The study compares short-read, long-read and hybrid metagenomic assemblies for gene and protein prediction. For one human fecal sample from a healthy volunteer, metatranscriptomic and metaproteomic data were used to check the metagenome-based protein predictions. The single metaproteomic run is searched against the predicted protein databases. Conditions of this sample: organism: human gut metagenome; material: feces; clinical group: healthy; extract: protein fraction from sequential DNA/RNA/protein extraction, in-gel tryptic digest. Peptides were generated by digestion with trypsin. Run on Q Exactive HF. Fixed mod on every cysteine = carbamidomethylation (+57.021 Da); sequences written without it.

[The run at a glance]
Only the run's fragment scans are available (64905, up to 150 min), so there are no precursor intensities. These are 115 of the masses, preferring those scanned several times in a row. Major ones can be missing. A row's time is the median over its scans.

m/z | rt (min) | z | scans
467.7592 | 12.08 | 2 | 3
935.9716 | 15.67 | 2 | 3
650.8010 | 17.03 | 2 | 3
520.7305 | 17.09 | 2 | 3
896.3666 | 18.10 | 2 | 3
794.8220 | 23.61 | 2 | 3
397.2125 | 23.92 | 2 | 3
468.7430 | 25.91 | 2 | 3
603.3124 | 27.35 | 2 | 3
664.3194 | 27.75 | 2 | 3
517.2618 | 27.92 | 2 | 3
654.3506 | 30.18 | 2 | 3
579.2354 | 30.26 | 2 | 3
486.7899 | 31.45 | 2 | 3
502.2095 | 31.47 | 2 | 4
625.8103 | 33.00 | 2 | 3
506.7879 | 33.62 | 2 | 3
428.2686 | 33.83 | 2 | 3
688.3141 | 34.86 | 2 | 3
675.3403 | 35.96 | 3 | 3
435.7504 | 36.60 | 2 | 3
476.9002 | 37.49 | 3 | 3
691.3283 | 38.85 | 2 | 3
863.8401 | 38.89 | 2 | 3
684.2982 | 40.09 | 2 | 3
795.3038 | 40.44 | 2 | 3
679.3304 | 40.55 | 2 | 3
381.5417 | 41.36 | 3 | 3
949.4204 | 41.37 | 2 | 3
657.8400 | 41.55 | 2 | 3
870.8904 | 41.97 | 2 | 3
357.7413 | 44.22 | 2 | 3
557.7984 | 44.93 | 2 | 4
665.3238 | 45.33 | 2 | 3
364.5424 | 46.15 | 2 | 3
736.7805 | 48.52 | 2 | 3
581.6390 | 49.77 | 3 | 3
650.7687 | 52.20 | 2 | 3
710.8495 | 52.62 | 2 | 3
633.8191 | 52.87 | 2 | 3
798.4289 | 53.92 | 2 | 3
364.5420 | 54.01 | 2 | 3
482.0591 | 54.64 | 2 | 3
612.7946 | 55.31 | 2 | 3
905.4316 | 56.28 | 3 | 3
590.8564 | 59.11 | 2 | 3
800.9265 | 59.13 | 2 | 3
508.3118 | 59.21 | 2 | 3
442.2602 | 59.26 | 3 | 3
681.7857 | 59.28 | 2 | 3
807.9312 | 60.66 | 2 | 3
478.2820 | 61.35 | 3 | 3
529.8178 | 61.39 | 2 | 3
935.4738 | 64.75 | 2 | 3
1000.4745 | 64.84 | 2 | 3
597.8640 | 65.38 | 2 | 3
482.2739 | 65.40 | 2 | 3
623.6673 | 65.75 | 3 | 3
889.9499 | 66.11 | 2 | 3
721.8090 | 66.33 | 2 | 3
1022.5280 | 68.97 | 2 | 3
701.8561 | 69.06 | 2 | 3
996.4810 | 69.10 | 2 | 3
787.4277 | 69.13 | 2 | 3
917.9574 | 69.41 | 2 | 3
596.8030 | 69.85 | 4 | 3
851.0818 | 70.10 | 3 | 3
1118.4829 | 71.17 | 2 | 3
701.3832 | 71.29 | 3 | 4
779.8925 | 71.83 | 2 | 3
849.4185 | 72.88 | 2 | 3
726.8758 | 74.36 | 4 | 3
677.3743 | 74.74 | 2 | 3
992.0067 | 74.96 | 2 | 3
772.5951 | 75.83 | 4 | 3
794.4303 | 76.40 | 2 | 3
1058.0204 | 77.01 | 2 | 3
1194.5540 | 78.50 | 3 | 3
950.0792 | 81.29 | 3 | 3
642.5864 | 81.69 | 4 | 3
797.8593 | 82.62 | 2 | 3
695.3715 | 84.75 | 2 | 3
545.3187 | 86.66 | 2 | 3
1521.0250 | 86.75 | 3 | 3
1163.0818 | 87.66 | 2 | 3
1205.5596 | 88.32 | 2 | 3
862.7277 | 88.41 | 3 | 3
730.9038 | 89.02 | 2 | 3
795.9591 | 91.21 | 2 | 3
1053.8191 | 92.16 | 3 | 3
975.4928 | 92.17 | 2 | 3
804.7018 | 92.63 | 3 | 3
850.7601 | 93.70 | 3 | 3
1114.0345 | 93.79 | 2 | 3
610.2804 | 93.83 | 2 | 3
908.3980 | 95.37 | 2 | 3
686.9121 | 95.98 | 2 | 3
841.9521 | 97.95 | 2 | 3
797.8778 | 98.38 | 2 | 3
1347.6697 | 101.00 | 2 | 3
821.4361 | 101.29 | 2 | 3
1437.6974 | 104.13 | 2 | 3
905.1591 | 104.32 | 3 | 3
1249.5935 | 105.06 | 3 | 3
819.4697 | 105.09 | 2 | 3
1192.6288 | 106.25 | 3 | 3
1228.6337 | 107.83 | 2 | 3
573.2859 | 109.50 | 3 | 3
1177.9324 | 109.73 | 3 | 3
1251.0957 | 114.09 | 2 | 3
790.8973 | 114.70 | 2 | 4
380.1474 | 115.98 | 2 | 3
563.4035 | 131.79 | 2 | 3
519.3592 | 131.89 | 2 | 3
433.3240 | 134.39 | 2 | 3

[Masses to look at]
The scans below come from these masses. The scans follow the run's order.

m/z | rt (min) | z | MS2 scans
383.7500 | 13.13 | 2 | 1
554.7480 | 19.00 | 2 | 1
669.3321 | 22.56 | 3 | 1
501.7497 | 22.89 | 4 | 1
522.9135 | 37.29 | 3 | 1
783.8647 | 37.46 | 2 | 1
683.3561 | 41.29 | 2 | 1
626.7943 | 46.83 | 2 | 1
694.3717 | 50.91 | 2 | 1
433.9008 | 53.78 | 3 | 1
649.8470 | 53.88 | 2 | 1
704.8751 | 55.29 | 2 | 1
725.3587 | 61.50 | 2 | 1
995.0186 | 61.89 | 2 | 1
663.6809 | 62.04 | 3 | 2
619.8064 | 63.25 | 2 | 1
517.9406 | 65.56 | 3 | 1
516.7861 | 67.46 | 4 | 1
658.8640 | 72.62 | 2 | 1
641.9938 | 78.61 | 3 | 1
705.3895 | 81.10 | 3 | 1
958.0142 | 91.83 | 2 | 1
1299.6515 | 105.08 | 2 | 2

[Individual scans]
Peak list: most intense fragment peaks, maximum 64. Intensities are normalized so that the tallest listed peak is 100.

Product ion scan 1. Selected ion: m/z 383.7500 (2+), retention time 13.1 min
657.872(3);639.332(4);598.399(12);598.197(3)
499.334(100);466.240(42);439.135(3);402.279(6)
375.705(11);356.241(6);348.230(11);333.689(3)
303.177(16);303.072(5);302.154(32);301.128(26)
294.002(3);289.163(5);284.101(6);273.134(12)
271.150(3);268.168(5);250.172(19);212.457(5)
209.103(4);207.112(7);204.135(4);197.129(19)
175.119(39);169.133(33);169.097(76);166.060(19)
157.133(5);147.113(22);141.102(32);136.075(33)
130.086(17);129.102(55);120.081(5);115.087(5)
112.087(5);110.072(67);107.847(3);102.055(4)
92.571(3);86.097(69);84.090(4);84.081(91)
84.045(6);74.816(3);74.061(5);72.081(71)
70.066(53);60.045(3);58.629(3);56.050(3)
Best candidate: APVPVKR [fair, 65%]
Peak assignments:
175.119: y1+
402.279: y3+
499.334: y4+
250.172: y4++
598.399: y5+
348.230: y6++
169.097: b2+
268.168: b3+
141.102: a2+
70.066: imm. P
72.081: imm. V
84.081: imm. K-NH3
112.087: imm. R-NH3

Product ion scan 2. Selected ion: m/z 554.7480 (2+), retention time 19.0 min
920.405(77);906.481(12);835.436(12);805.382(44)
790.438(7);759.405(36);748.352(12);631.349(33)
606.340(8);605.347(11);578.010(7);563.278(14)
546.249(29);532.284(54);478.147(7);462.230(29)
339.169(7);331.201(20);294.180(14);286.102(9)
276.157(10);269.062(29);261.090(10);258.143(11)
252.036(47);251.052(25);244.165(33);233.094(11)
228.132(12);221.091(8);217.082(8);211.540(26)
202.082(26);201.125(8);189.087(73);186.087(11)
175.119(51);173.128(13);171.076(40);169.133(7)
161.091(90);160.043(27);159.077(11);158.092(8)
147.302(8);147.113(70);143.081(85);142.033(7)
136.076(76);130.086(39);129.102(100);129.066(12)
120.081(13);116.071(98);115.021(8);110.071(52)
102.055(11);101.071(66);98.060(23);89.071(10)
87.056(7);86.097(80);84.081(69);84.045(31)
Best candidate: STDGGQTWEK [firm, 99%]
Peak assignments:
147.113: y1+
276.157: y2+
462.230: y3+
563.278: y4+
748.352: y6+
805.382: y7+
920.405: y8+
189.087: b2+
129.102: y1-H2O+
130.086: y1-NH3+
258.143: y2-H2O+
546.249: y4-NH3+
171.076: b2-H2O+
286.102: b3-H2O+
161.091: a2+
84.045: imm. E-H2O
84.081: imm. K-NH3
101.071: imm. Q
102.055: imm. E

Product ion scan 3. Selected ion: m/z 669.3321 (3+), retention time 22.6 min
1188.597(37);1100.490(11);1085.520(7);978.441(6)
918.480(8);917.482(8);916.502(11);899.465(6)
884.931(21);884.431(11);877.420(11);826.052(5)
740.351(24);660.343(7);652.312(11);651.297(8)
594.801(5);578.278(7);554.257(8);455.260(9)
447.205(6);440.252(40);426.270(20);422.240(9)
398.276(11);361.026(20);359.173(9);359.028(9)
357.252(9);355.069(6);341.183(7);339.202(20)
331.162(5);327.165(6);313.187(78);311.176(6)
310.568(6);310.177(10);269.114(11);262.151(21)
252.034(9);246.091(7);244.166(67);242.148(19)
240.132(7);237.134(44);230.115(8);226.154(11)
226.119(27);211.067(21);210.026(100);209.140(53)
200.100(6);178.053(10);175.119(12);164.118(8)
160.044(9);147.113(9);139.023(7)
Best candidate: HVYCQKPLTHSVYESR picked at isotope +2 [firm, 98%]
Peak assignments:
175.119: y1+
262.151: y2+
554.257: y4+
327.165: y5++
740.351: y6+
877.420: y7+
1188.597: y10+
594.801: y10++
884.431: y14++
237.134: b2+
269.114: y4-NH3++
209.140: a2+
884.931: y14++ M+1

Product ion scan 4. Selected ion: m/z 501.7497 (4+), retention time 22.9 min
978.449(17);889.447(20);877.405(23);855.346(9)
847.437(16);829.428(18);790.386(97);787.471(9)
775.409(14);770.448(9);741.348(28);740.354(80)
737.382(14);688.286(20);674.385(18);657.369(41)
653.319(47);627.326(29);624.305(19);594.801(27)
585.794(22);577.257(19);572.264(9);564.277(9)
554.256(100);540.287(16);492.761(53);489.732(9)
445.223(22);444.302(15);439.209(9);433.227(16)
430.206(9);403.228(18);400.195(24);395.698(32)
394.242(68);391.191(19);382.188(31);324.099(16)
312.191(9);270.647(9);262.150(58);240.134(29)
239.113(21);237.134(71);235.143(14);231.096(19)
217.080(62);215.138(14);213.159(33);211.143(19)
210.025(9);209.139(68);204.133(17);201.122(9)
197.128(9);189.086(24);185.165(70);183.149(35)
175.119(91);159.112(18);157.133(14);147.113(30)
Best candidate: HVYCQKPLTHSVYESR [firm, 99%]
Peak assignments:
175.119: y1+
262.150: y2+
391.191: y3+
554.256: y4+
653.319: y5+
740.354: y6+
877.405: y7+
439.209: y7++
978.449: y8+
489.732: y8++
594.801: y10++
237.134: b2+
400.195: b3+
688.286: b5+
564.277: b9++
430.206: y7-H2O++
585.794: y10-H2O++
382.188: b3-H2O+
624.305: b10-NH3++
209.139: a2+
183.149: internal PL-CO
189.086: internal ES-CO
197.128: internal LT-H2O
211.143: internal PL
215.138: internal LT
217.080: internal ES
239.113: internal TH
312.191: internal PLT
324.099: internal YC

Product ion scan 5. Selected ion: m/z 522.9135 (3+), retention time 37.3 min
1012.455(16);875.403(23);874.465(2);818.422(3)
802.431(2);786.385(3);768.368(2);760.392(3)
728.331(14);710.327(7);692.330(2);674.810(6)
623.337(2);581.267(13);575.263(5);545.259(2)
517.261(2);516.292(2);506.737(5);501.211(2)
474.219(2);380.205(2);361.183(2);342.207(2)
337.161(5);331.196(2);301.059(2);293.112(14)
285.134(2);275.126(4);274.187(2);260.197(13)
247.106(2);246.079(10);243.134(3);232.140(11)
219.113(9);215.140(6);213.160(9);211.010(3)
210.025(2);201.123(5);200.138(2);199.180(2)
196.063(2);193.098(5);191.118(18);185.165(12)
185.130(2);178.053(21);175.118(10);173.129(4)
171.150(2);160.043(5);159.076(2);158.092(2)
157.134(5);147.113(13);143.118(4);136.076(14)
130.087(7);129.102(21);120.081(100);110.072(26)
Best candidate: FAAQHHFFGYEGR [firm, 99%]
Peak assignments:
175.118: y1+
232.140: y2+
361.183: y3+
581.267: y5+
728.331: y6+
875.403: y7+
1012.455: y8+
506.737: y8++
575.263: y9++
674.810: y11++
710.327: y12++
219.113: b2+
692.330: b6+
158.092: y1-NH3+
191.118: a2+
275.126: internal HH
285.134: internal HF
293.112: internal YE
337.161: internal AQH
474.219: internal AQHH
110.072: imm. H
120.081: imm. F
136.076: imm. Y

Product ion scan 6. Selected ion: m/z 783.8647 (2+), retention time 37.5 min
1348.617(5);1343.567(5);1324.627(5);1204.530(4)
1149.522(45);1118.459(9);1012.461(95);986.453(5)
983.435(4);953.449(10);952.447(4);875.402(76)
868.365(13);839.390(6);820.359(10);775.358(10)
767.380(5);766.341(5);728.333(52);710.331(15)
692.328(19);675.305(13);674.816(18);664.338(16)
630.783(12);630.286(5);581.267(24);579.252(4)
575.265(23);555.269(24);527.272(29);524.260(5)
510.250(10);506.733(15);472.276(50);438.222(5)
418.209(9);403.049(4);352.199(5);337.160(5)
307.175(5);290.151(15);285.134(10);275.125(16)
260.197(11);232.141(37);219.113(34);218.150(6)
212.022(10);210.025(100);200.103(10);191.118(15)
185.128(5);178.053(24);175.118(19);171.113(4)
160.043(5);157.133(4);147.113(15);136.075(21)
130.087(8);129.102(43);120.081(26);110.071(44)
Same neutral mass as scan 5, in a different charge state and at about the same time. Recurring here: scan 5's y5+, y6+, y7+, y8+, y8++, y9++, y11++ and y12++.
Best candidate: FAAQHHFFGYEGR [firm, 99%]
Peak assignments:
175.118: y1+
232.141: y2+
581.267: y5+
728.333: y6+
875.402: y7+
1012.461: y8+
506.733: y8++
1149.522: y9+
575.265: y9++
1348.617: y11+
674.816: y11++
710.331: y12++
219.113: b2+
290.151: b3+
418.209: b4+
555.269: b5+
692.328: b6+
839.390: b7+
986.453: b8+
630.286: y10-H2O++
630.783: y10-NH3++
675.305: b6-NH3+
191.118: a2+
527.272: a5+
775.358: precursor-NH3++
200.103: internal AQ
275.125: internal HH
285.134: internal HF
337.160: internal AQH
110.071: imm. H
120.081: imm. F
136.075: imm. Y

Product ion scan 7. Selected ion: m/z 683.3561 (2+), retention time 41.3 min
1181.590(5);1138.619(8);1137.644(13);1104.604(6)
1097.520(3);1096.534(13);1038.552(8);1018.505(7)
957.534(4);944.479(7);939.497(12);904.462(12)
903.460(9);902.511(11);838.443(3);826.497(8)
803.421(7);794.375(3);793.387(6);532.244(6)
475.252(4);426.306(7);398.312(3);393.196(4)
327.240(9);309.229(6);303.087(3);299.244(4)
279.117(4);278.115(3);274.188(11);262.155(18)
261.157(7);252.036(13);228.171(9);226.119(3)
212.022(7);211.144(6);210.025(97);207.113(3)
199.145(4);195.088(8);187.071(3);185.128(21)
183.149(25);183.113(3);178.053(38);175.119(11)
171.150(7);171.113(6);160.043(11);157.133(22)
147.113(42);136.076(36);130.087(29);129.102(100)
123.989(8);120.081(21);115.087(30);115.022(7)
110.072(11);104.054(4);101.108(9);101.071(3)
Best candidate: IAYNTSQLDVNK [firm, 99%]
Peak assignments:
147.113: y1+
261.157: y2+
475.252: y4+
803.421: y7+
904.462: y8+
1018.505: y9+
1181.590: y10+
185.128: b2+
129.102: y1-H2O+
130.087: y1-NH3+
157.133: a2+
101.071: imm. Q
101.108: imm. K
136.076: imm. Y

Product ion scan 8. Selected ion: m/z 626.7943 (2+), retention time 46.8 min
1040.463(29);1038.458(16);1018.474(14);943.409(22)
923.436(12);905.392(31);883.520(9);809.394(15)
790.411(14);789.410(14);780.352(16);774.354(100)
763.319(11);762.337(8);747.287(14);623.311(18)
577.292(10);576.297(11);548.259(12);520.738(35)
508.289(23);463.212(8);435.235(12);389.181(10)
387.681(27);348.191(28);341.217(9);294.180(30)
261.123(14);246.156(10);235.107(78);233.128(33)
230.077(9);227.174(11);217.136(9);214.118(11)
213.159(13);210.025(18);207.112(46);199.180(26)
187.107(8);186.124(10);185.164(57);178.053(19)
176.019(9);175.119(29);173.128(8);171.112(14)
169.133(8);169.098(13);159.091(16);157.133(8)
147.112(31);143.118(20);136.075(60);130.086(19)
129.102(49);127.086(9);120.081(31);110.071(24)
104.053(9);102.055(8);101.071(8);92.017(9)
Best candidate: AYIMPEMQNR [firm, 99%]
Peak assignments:
175.119: y1+
548.259: y4+
774.354: y6+
387.681: y6++
905.392: y7+
1018.474: y8+
235.107: b2+
348.191: b3+
207.112: a2+
101.071: imm. Q
102.055: imm. E
104.053: imm. M
136.075: imm. Y

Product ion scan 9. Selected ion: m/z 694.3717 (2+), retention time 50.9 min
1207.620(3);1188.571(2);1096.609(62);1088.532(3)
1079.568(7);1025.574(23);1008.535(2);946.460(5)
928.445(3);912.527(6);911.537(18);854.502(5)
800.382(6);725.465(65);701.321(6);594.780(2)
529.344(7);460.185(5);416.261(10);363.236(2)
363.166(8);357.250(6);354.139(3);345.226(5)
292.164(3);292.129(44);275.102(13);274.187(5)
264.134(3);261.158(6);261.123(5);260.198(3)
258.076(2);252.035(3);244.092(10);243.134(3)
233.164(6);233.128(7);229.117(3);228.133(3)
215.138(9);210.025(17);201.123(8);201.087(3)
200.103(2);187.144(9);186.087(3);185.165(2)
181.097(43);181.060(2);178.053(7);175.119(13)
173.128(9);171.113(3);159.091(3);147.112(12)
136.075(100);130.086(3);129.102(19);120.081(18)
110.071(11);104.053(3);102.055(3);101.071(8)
Best candidate: YQANGEPVIAGLR [firm, 99%]
Peak assignments:
175.119: y1+
345.226: y3+
416.261: y4+
529.344: y5+
725.465: y7+
363.236: y7++
854.502: y8+
911.537: y9+
1025.574: y10+
1096.609: y11+
292.129: b2+
363.166: b3+
275.102: b2-NH3+
460.185: b4-NH3+
264.134: a2+
171.113: internal GL
186.087: internal AN
200.103: internal QA
101.071: imm. Q
102.055: imm. E
136.075: imm. Y

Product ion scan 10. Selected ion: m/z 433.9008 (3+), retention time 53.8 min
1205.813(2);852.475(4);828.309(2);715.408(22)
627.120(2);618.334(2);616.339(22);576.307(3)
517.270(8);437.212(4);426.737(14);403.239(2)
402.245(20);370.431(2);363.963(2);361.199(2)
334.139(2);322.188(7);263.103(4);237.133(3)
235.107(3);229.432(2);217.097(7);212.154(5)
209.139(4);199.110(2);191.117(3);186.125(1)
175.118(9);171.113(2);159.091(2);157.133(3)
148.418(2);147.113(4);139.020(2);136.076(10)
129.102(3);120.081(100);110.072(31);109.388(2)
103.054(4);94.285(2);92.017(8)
Best candidate: FDAIHVVDGVAR picked at isotope +1 [firm, 99%]
Peak assignments:
175.118: y1+
402.245: y4+
517.270: y5+
616.339: y6+
715.408: y7+
426.737: y8++
576.307: y11++
263.103: b2+
334.139: b3+
235.107: a2+
171.113: internal VA
209.139: internal HV-CO
237.133: internal HV
322.188: internal AIH
437.212: internal DAIH
110.072: imm. H
120.081: imm. F

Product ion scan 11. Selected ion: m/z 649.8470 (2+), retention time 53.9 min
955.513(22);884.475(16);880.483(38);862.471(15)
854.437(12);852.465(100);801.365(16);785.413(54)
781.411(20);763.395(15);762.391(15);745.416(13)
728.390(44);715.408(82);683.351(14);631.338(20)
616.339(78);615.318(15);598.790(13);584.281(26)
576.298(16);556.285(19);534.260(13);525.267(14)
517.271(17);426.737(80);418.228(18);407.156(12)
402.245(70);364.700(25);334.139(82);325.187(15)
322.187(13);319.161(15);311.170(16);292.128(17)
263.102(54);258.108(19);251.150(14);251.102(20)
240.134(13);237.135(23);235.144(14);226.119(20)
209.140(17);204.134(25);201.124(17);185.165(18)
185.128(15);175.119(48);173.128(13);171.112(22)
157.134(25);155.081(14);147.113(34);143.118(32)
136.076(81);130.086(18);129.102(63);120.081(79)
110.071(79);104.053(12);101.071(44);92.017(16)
Best candidate: FDAIHVVDGVAR [firm, 99%]
Peak assignments:
175.119: y1+
402.245: y4+
517.271: y5+
616.339: y6+
715.408: y7+
852.465: y8+
426.737: y8++
263.102: b2+
334.139: b3+
584.281: b5+
683.351: b6+
418.228: y8-NH3++
556.285: a5+
143.118: internal VA-CO
157.134: internal AI-CO
171.112: internal VA
185.128: internal AI
209.140: internal HV-CO
237.135: internal HV
251.150: internal IH
322.187: internal AIH
110.071: imm. H
120.081: imm. F

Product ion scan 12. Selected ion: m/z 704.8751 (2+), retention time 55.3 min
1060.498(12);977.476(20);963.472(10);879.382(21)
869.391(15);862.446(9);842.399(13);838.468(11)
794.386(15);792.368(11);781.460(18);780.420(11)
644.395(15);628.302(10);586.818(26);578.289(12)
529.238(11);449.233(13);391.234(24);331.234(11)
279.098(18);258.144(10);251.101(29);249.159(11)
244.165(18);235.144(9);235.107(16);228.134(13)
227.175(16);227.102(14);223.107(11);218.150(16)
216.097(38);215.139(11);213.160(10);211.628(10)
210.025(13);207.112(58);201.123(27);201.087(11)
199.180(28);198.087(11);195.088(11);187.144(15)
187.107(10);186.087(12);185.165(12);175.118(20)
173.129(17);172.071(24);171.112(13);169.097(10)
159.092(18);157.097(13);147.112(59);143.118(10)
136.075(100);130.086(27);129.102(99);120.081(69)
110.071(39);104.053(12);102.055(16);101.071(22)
Best candidate: TNAGVQYLLSQSK [good, 90%]
Peak assignments:
147.112: y1+
449.233: y4+
838.468: y7+
216.097: b2+
129.102: y1-H2O+
130.086: y1-NH3+
198.087: b2-H2O+
101.071: imm. Q
136.075: imm. Y

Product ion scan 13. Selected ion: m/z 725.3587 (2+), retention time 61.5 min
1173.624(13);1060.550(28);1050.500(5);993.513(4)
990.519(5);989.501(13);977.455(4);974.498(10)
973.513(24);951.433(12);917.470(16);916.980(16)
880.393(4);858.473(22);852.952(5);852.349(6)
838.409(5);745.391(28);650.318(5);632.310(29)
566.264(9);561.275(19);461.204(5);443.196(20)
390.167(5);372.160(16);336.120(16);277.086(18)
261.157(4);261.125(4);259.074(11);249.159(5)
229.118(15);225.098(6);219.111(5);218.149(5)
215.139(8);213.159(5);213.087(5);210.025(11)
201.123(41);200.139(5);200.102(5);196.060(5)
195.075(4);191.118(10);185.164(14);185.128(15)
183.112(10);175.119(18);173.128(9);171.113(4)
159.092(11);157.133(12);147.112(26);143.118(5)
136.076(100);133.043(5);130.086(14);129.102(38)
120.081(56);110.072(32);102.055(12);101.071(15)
Best candidate: EM(ox)IAMLLAGGQGSR [good, 90%]
Peak assignments:
175.119: y1+
561.275: y6+
632.310: y7+
745.391: y8+
858.473: y9+
989.501: y10+
1060.550: y11+
1173.624: y12+
277.086: b2+
390.167: b3+
461.204: b4+
213.087: b2-CH4SO+
259.074: b2-H2O+
372.160: b3-H2O+
443.196: b4-H2O+
102.055: a1+
101.071: imm. Q

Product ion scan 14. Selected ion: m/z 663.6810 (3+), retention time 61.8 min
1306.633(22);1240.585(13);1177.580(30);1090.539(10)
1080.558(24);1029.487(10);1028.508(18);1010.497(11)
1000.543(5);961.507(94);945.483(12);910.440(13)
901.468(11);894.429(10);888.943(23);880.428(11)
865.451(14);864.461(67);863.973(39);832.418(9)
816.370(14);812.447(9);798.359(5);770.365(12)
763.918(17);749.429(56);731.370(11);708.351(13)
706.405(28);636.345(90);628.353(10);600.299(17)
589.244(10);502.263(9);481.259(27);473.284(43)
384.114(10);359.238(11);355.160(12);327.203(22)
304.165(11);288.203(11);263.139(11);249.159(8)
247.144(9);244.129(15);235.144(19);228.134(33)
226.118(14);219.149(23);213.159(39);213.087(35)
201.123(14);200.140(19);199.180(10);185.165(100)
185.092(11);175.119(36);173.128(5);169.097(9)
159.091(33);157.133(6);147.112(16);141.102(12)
Best candidate: VINLDKESEPDIYNAIR [firm, 99%]
Peak assignments:
175.119: y1+
288.203: y2+
359.238: y3+
473.284: y4+
636.345: y5+
749.429: y6+
864.461: y7+
961.507: y8+
481.259: y8++
1090.539: y9+
1177.580: y10+
1306.633: y11+
888.943: y15++
945.483: y16++
213.159: b2+
327.203: b3+
812.447: b7+
1028.508: b9+
1240.585: b11+
880.428: y15-NH3++
1010.497: b9-H2O+
185.165: a2+
185.092: internal PD-CO
200.140: internal IN-CO
213.087: internal PD
228.134: internal IN
244.129: internal DK

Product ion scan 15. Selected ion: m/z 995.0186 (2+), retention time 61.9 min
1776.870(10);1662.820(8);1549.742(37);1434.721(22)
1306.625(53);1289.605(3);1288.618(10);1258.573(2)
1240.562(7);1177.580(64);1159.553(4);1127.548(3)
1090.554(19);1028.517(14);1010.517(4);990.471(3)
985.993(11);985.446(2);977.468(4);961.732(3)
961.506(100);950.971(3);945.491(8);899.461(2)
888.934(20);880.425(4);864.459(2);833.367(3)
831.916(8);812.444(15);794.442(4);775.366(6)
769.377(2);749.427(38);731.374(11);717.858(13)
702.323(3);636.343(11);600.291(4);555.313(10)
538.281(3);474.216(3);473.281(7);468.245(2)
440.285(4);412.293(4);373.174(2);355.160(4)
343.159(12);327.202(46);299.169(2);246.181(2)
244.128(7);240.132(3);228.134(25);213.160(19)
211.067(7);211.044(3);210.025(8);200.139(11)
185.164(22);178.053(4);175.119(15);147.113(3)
Same neutral mass as scan 14, at another charge and at about the same time. Recurring here: that scan's y6+, y7+, y8+, y9+, y10+, y11+, y15++ and y16++.
Best candidate: VINLDKESEPDIYNAIR [firm, 99%]
Peak assignments:
175.119: y1+
473.281: y4+
636.343: y5+
749.427: y6+
864.459: y7+
961.506: y8+
1090.554: y9+
1177.580: y10+
1306.625: y11+
1434.721: y12+
717.858: y12++
1549.742: y13+
775.366: y13++
1662.820: y14+
831.916: y14++
1776.870: y15+
888.934: y15++
945.491: y16++
213.160: b2+
327.202: b3+
440.285: b4+
555.313: b5+
812.444: b7+
1028.517: b9+
1159.553: y10-H2O+
1288.618: y11-H2O+
1289.605: y11-NH3+
880.425: y15-NH3++
538.281: b5-NH3+
794.442: b7-H2O+
1010.517: b9-H2O+
899.461: b16-NH3++
185.164: a2+
412.293: a4+
200.139: internal IN-CO
228.134: internal IN
244.128: internal DK
299.169: internal NAI
343.159: internal NLD
474.216: internal KESE

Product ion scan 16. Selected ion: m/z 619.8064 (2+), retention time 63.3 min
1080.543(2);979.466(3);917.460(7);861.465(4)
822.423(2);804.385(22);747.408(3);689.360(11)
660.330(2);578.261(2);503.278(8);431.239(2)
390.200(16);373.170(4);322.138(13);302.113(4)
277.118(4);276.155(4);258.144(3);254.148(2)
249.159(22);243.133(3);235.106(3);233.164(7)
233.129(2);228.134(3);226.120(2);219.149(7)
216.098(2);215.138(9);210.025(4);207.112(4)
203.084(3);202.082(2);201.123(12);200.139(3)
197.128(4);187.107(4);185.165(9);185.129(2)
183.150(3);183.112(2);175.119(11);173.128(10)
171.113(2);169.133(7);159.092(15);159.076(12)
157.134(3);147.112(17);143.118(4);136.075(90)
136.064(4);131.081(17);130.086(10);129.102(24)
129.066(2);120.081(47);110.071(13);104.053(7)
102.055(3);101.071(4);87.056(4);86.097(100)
Best candidate: SAYIDWINEK [firm, 99%]
Peak assignments:
147.112: y1+
276.155: y2+
390.200: y3+
503.278: y4+
689.360: y5+
804.385: y6+
917.460: y7+
1080.543: y8+
159.076: b2+
322.138: b3+
129.102: y1-H2O+
130.086: y1-NH3+
258.144: y2-H2O+
373.170: y3-NH3+
131.081: a2+
200.139: internal IN-CO
207.112: internal AY-CO
228.134: internal IN
235.106: internal AY
302.113: internal DW
578.261: internal YIDW
86.097: imm. L/I
87.056: imm. N
102.055: imm. E
136.075: imm. Y
159.092: imm. W

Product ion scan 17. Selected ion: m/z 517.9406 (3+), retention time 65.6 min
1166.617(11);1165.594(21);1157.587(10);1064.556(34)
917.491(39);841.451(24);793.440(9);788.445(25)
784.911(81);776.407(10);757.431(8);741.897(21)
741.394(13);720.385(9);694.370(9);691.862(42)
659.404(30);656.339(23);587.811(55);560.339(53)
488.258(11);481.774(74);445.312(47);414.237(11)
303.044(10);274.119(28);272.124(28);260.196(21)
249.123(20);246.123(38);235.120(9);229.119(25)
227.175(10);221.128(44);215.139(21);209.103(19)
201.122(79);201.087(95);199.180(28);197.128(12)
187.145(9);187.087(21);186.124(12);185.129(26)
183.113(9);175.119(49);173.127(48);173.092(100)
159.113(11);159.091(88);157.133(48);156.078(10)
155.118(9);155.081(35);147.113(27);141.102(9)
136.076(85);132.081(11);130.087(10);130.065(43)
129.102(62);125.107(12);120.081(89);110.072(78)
Best candidate: LSWTFEEVDGKLK [firm, 99%]
Peak assignments:
147.113: y1+
260.196: y2+
445.312: y4+
560.339: y5+
659.404: y6+
788.445: y7+
917.491: y8+
1064.556: y9+
1165.594: y10+
201.122: b2+
129.102: y1-H2O+
130.087: y1-NH3+
183.113: b2-H2O+
173.127: a2+
776.407: precursor++
272.124: internal VDG
120.081: imm. F
159.091: imm. W

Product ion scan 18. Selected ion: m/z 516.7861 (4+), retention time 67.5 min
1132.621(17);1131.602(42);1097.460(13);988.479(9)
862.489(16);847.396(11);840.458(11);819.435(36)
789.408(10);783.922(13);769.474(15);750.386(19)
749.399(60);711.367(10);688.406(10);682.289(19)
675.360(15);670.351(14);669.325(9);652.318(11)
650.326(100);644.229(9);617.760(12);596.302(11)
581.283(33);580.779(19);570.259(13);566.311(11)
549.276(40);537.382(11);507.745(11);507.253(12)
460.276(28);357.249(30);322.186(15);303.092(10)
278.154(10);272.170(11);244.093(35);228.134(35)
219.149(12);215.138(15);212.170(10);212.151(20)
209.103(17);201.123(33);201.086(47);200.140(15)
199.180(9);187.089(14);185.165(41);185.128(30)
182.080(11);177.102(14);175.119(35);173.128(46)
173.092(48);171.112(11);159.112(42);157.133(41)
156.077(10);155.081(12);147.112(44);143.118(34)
Best candidate: AEALINIAHPDFRDQLIK [good, 90%]
Peak assignments:
147.112: y1+
460.276: y7++
1131.602: y9+
566.311: y9++
670.351: y11++
783.922: y13++
840.458: y14++
201.086: b2+
173.092: a2+

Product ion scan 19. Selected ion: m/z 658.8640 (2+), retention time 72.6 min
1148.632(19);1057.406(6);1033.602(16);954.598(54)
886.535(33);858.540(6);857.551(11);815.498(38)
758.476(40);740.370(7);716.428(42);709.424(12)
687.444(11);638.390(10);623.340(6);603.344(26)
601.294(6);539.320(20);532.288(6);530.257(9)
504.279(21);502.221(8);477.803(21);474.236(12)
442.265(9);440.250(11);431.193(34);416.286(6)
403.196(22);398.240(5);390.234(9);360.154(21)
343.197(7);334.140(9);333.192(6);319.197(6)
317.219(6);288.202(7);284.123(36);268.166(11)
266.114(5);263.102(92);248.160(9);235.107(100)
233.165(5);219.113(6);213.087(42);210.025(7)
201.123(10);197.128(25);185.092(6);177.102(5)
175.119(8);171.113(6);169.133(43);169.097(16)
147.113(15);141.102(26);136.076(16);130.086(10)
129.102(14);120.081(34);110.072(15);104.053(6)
Best candidate: APDFAVIVNAATK [firm, 99%]
Peak assignments:
147.113: y1+
248.160: y2+
319.197: y3+
390.234: y4+
504.279: y5+
603.344: y6+
716.428: y7+
815.498: y8+
886.535: y9+
1033.602: y10+
1148.632: y11+
623.340: y12++
169.097: b2+
284.123: b3+
431.193: b4+
601.294: b6+
129.102: y1-H2O+
130.086: y1-NH3+
266.114: b3-H2O+
141.102: a2+
403.196: a4+
334.140: internal DFA
360.154: internal PDF
398.240: internal IVNA
530.257: internal PDFAV
120.081: imm. F
Probable second peptide in the scan: DFVPVATAVVAVK/2 at m/z 658.38, with b2+ 263.102, y3+ 317.219, y4+ 416.286, y7+ 687.444, y8+ 758.476, y10+ 954.598

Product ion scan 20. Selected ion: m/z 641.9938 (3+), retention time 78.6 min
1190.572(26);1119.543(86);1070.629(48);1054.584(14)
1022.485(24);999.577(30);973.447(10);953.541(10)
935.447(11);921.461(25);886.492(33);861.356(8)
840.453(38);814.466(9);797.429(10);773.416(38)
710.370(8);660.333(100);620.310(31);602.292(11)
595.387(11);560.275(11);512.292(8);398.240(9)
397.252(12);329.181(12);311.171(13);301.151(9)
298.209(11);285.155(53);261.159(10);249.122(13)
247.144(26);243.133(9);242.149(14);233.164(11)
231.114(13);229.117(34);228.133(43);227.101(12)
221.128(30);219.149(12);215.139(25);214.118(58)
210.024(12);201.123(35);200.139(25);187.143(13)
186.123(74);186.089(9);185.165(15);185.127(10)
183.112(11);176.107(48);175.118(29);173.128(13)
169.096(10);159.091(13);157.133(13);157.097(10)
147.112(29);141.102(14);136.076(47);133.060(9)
Best candidate: FTASVNLAPSFFEDHLK picked at isotope +1 [firm, 98%]
Peak assignments:
147.112: y1+
397.252: y3+
935.447: y7+
1022.485: y8+
1119.543: y9+
560.275: y9++
1190.572: y10+
249.122: b2+
620.310: b6+
231.114: b2-H2O+
602.292: b6-H2O+
221.128: a2+
301.151: internal SVN
398.240: internal VNLA

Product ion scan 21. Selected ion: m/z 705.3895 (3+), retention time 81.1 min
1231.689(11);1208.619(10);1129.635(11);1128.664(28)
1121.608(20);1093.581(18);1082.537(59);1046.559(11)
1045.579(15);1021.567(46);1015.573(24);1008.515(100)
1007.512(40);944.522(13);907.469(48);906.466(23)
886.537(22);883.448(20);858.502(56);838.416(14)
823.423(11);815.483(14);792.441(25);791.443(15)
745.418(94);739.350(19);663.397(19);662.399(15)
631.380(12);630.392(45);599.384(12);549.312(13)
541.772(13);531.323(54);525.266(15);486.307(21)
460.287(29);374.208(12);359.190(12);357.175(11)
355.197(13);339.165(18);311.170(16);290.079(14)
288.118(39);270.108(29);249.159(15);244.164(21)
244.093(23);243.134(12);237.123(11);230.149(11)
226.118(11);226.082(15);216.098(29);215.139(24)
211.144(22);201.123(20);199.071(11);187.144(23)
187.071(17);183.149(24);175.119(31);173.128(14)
Best candidate: TKEPGALGEPLYLDVAATLR [firm, 99%]
Peak assignments:
175.119: y1+
460.287: y4+
531.323: y5+
630.392: y6+
745.418: y7+
858.502: y8+
1021.567: y9+
1231.689: y11+
230.149: b2+
359.190: b3+
883.448: b9+
1093.581: b11+
792.441: y15-H2O++
226.118: internal PGA
355.197: internal KEP
357.175: internal DVAA
374.208: internal PLY
525.266: internal PGALGE

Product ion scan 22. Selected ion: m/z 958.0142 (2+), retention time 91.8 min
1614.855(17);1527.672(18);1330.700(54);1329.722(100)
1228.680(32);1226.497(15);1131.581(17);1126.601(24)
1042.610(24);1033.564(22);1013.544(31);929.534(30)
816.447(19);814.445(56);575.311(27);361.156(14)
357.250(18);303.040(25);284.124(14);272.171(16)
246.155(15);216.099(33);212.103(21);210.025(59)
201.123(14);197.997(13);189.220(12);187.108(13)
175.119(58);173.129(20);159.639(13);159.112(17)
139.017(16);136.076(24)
Best candidate: AASAN(deam)GITGEILLQSLEAR [good, 90%]
Peak assignments:
175.119: y1+
246.155: y2+
575.311: y5+
816.447: y7+
929.534: y8+
1042.610: y9+
1228.680: y11+
1329.722: y12+
1614.855: y15+
212.103: b3-H2O+

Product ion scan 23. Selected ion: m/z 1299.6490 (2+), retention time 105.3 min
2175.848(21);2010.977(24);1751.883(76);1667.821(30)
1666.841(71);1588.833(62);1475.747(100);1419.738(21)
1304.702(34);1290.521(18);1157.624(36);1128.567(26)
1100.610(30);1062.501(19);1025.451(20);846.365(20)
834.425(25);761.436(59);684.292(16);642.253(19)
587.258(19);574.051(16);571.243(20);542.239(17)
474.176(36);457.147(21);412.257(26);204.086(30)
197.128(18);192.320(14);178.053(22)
Best candidate: AGCNALCVYLGNFGPEISETLLAK picked at isotope +1 [good, 90%]
Peak assignments:
761.436: y7+
1100.610: y10+
1157.624: y11+
1304.702: y12+
1475.747: y14+
1588.833: y15+
1751.883: y16+
2010.977: y18+
474.176: b5+
587.258: b6+
846.365: b8+
457.147: b5-NH3+

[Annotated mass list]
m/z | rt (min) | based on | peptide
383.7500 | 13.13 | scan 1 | APVPVKR (uncertain)
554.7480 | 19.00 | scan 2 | STDGGQTWEK
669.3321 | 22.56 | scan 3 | HVYCQKPLTHSVYESR picked at isotope +2
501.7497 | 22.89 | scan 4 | HVYCQKPLTHSVYESR
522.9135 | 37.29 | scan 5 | FAAQHHFFGYEGR
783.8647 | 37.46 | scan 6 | FAAQHHFFGYEGR
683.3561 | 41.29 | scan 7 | IAYNTSQLDVNK
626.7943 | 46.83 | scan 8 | AYIMPEMQNR
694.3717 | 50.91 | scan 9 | YQANGEPVIAGLR
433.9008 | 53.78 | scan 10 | FDAIHVVDGVAR picked at isotope +1
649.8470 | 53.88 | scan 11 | FDAIHVVDGVAR
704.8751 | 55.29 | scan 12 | TNAGVQYLLSQSK
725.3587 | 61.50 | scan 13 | EM(ox)IAMLLAGGQGSR
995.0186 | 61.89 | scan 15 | VINLDKESEPDIYNAIR
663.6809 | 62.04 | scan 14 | VINLDKESEPDIYNAIR
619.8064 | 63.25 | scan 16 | SAYIDWINEK
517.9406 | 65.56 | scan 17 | LSWTFEEVDGKLK
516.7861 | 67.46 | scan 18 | AEALINIAHPDFRDQLIK
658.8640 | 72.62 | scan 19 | APDFAVIVNAATK
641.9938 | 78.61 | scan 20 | FTASVNLAPSFFEDHLK picked at isotope +1
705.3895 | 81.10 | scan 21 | TKEPGALGEPLYLDVAATLR
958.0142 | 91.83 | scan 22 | AASAN(deam)GITGEILLQSLEAR
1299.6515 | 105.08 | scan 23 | AGCNALCVYLGNFGPEISETLLAK picked at isotope +1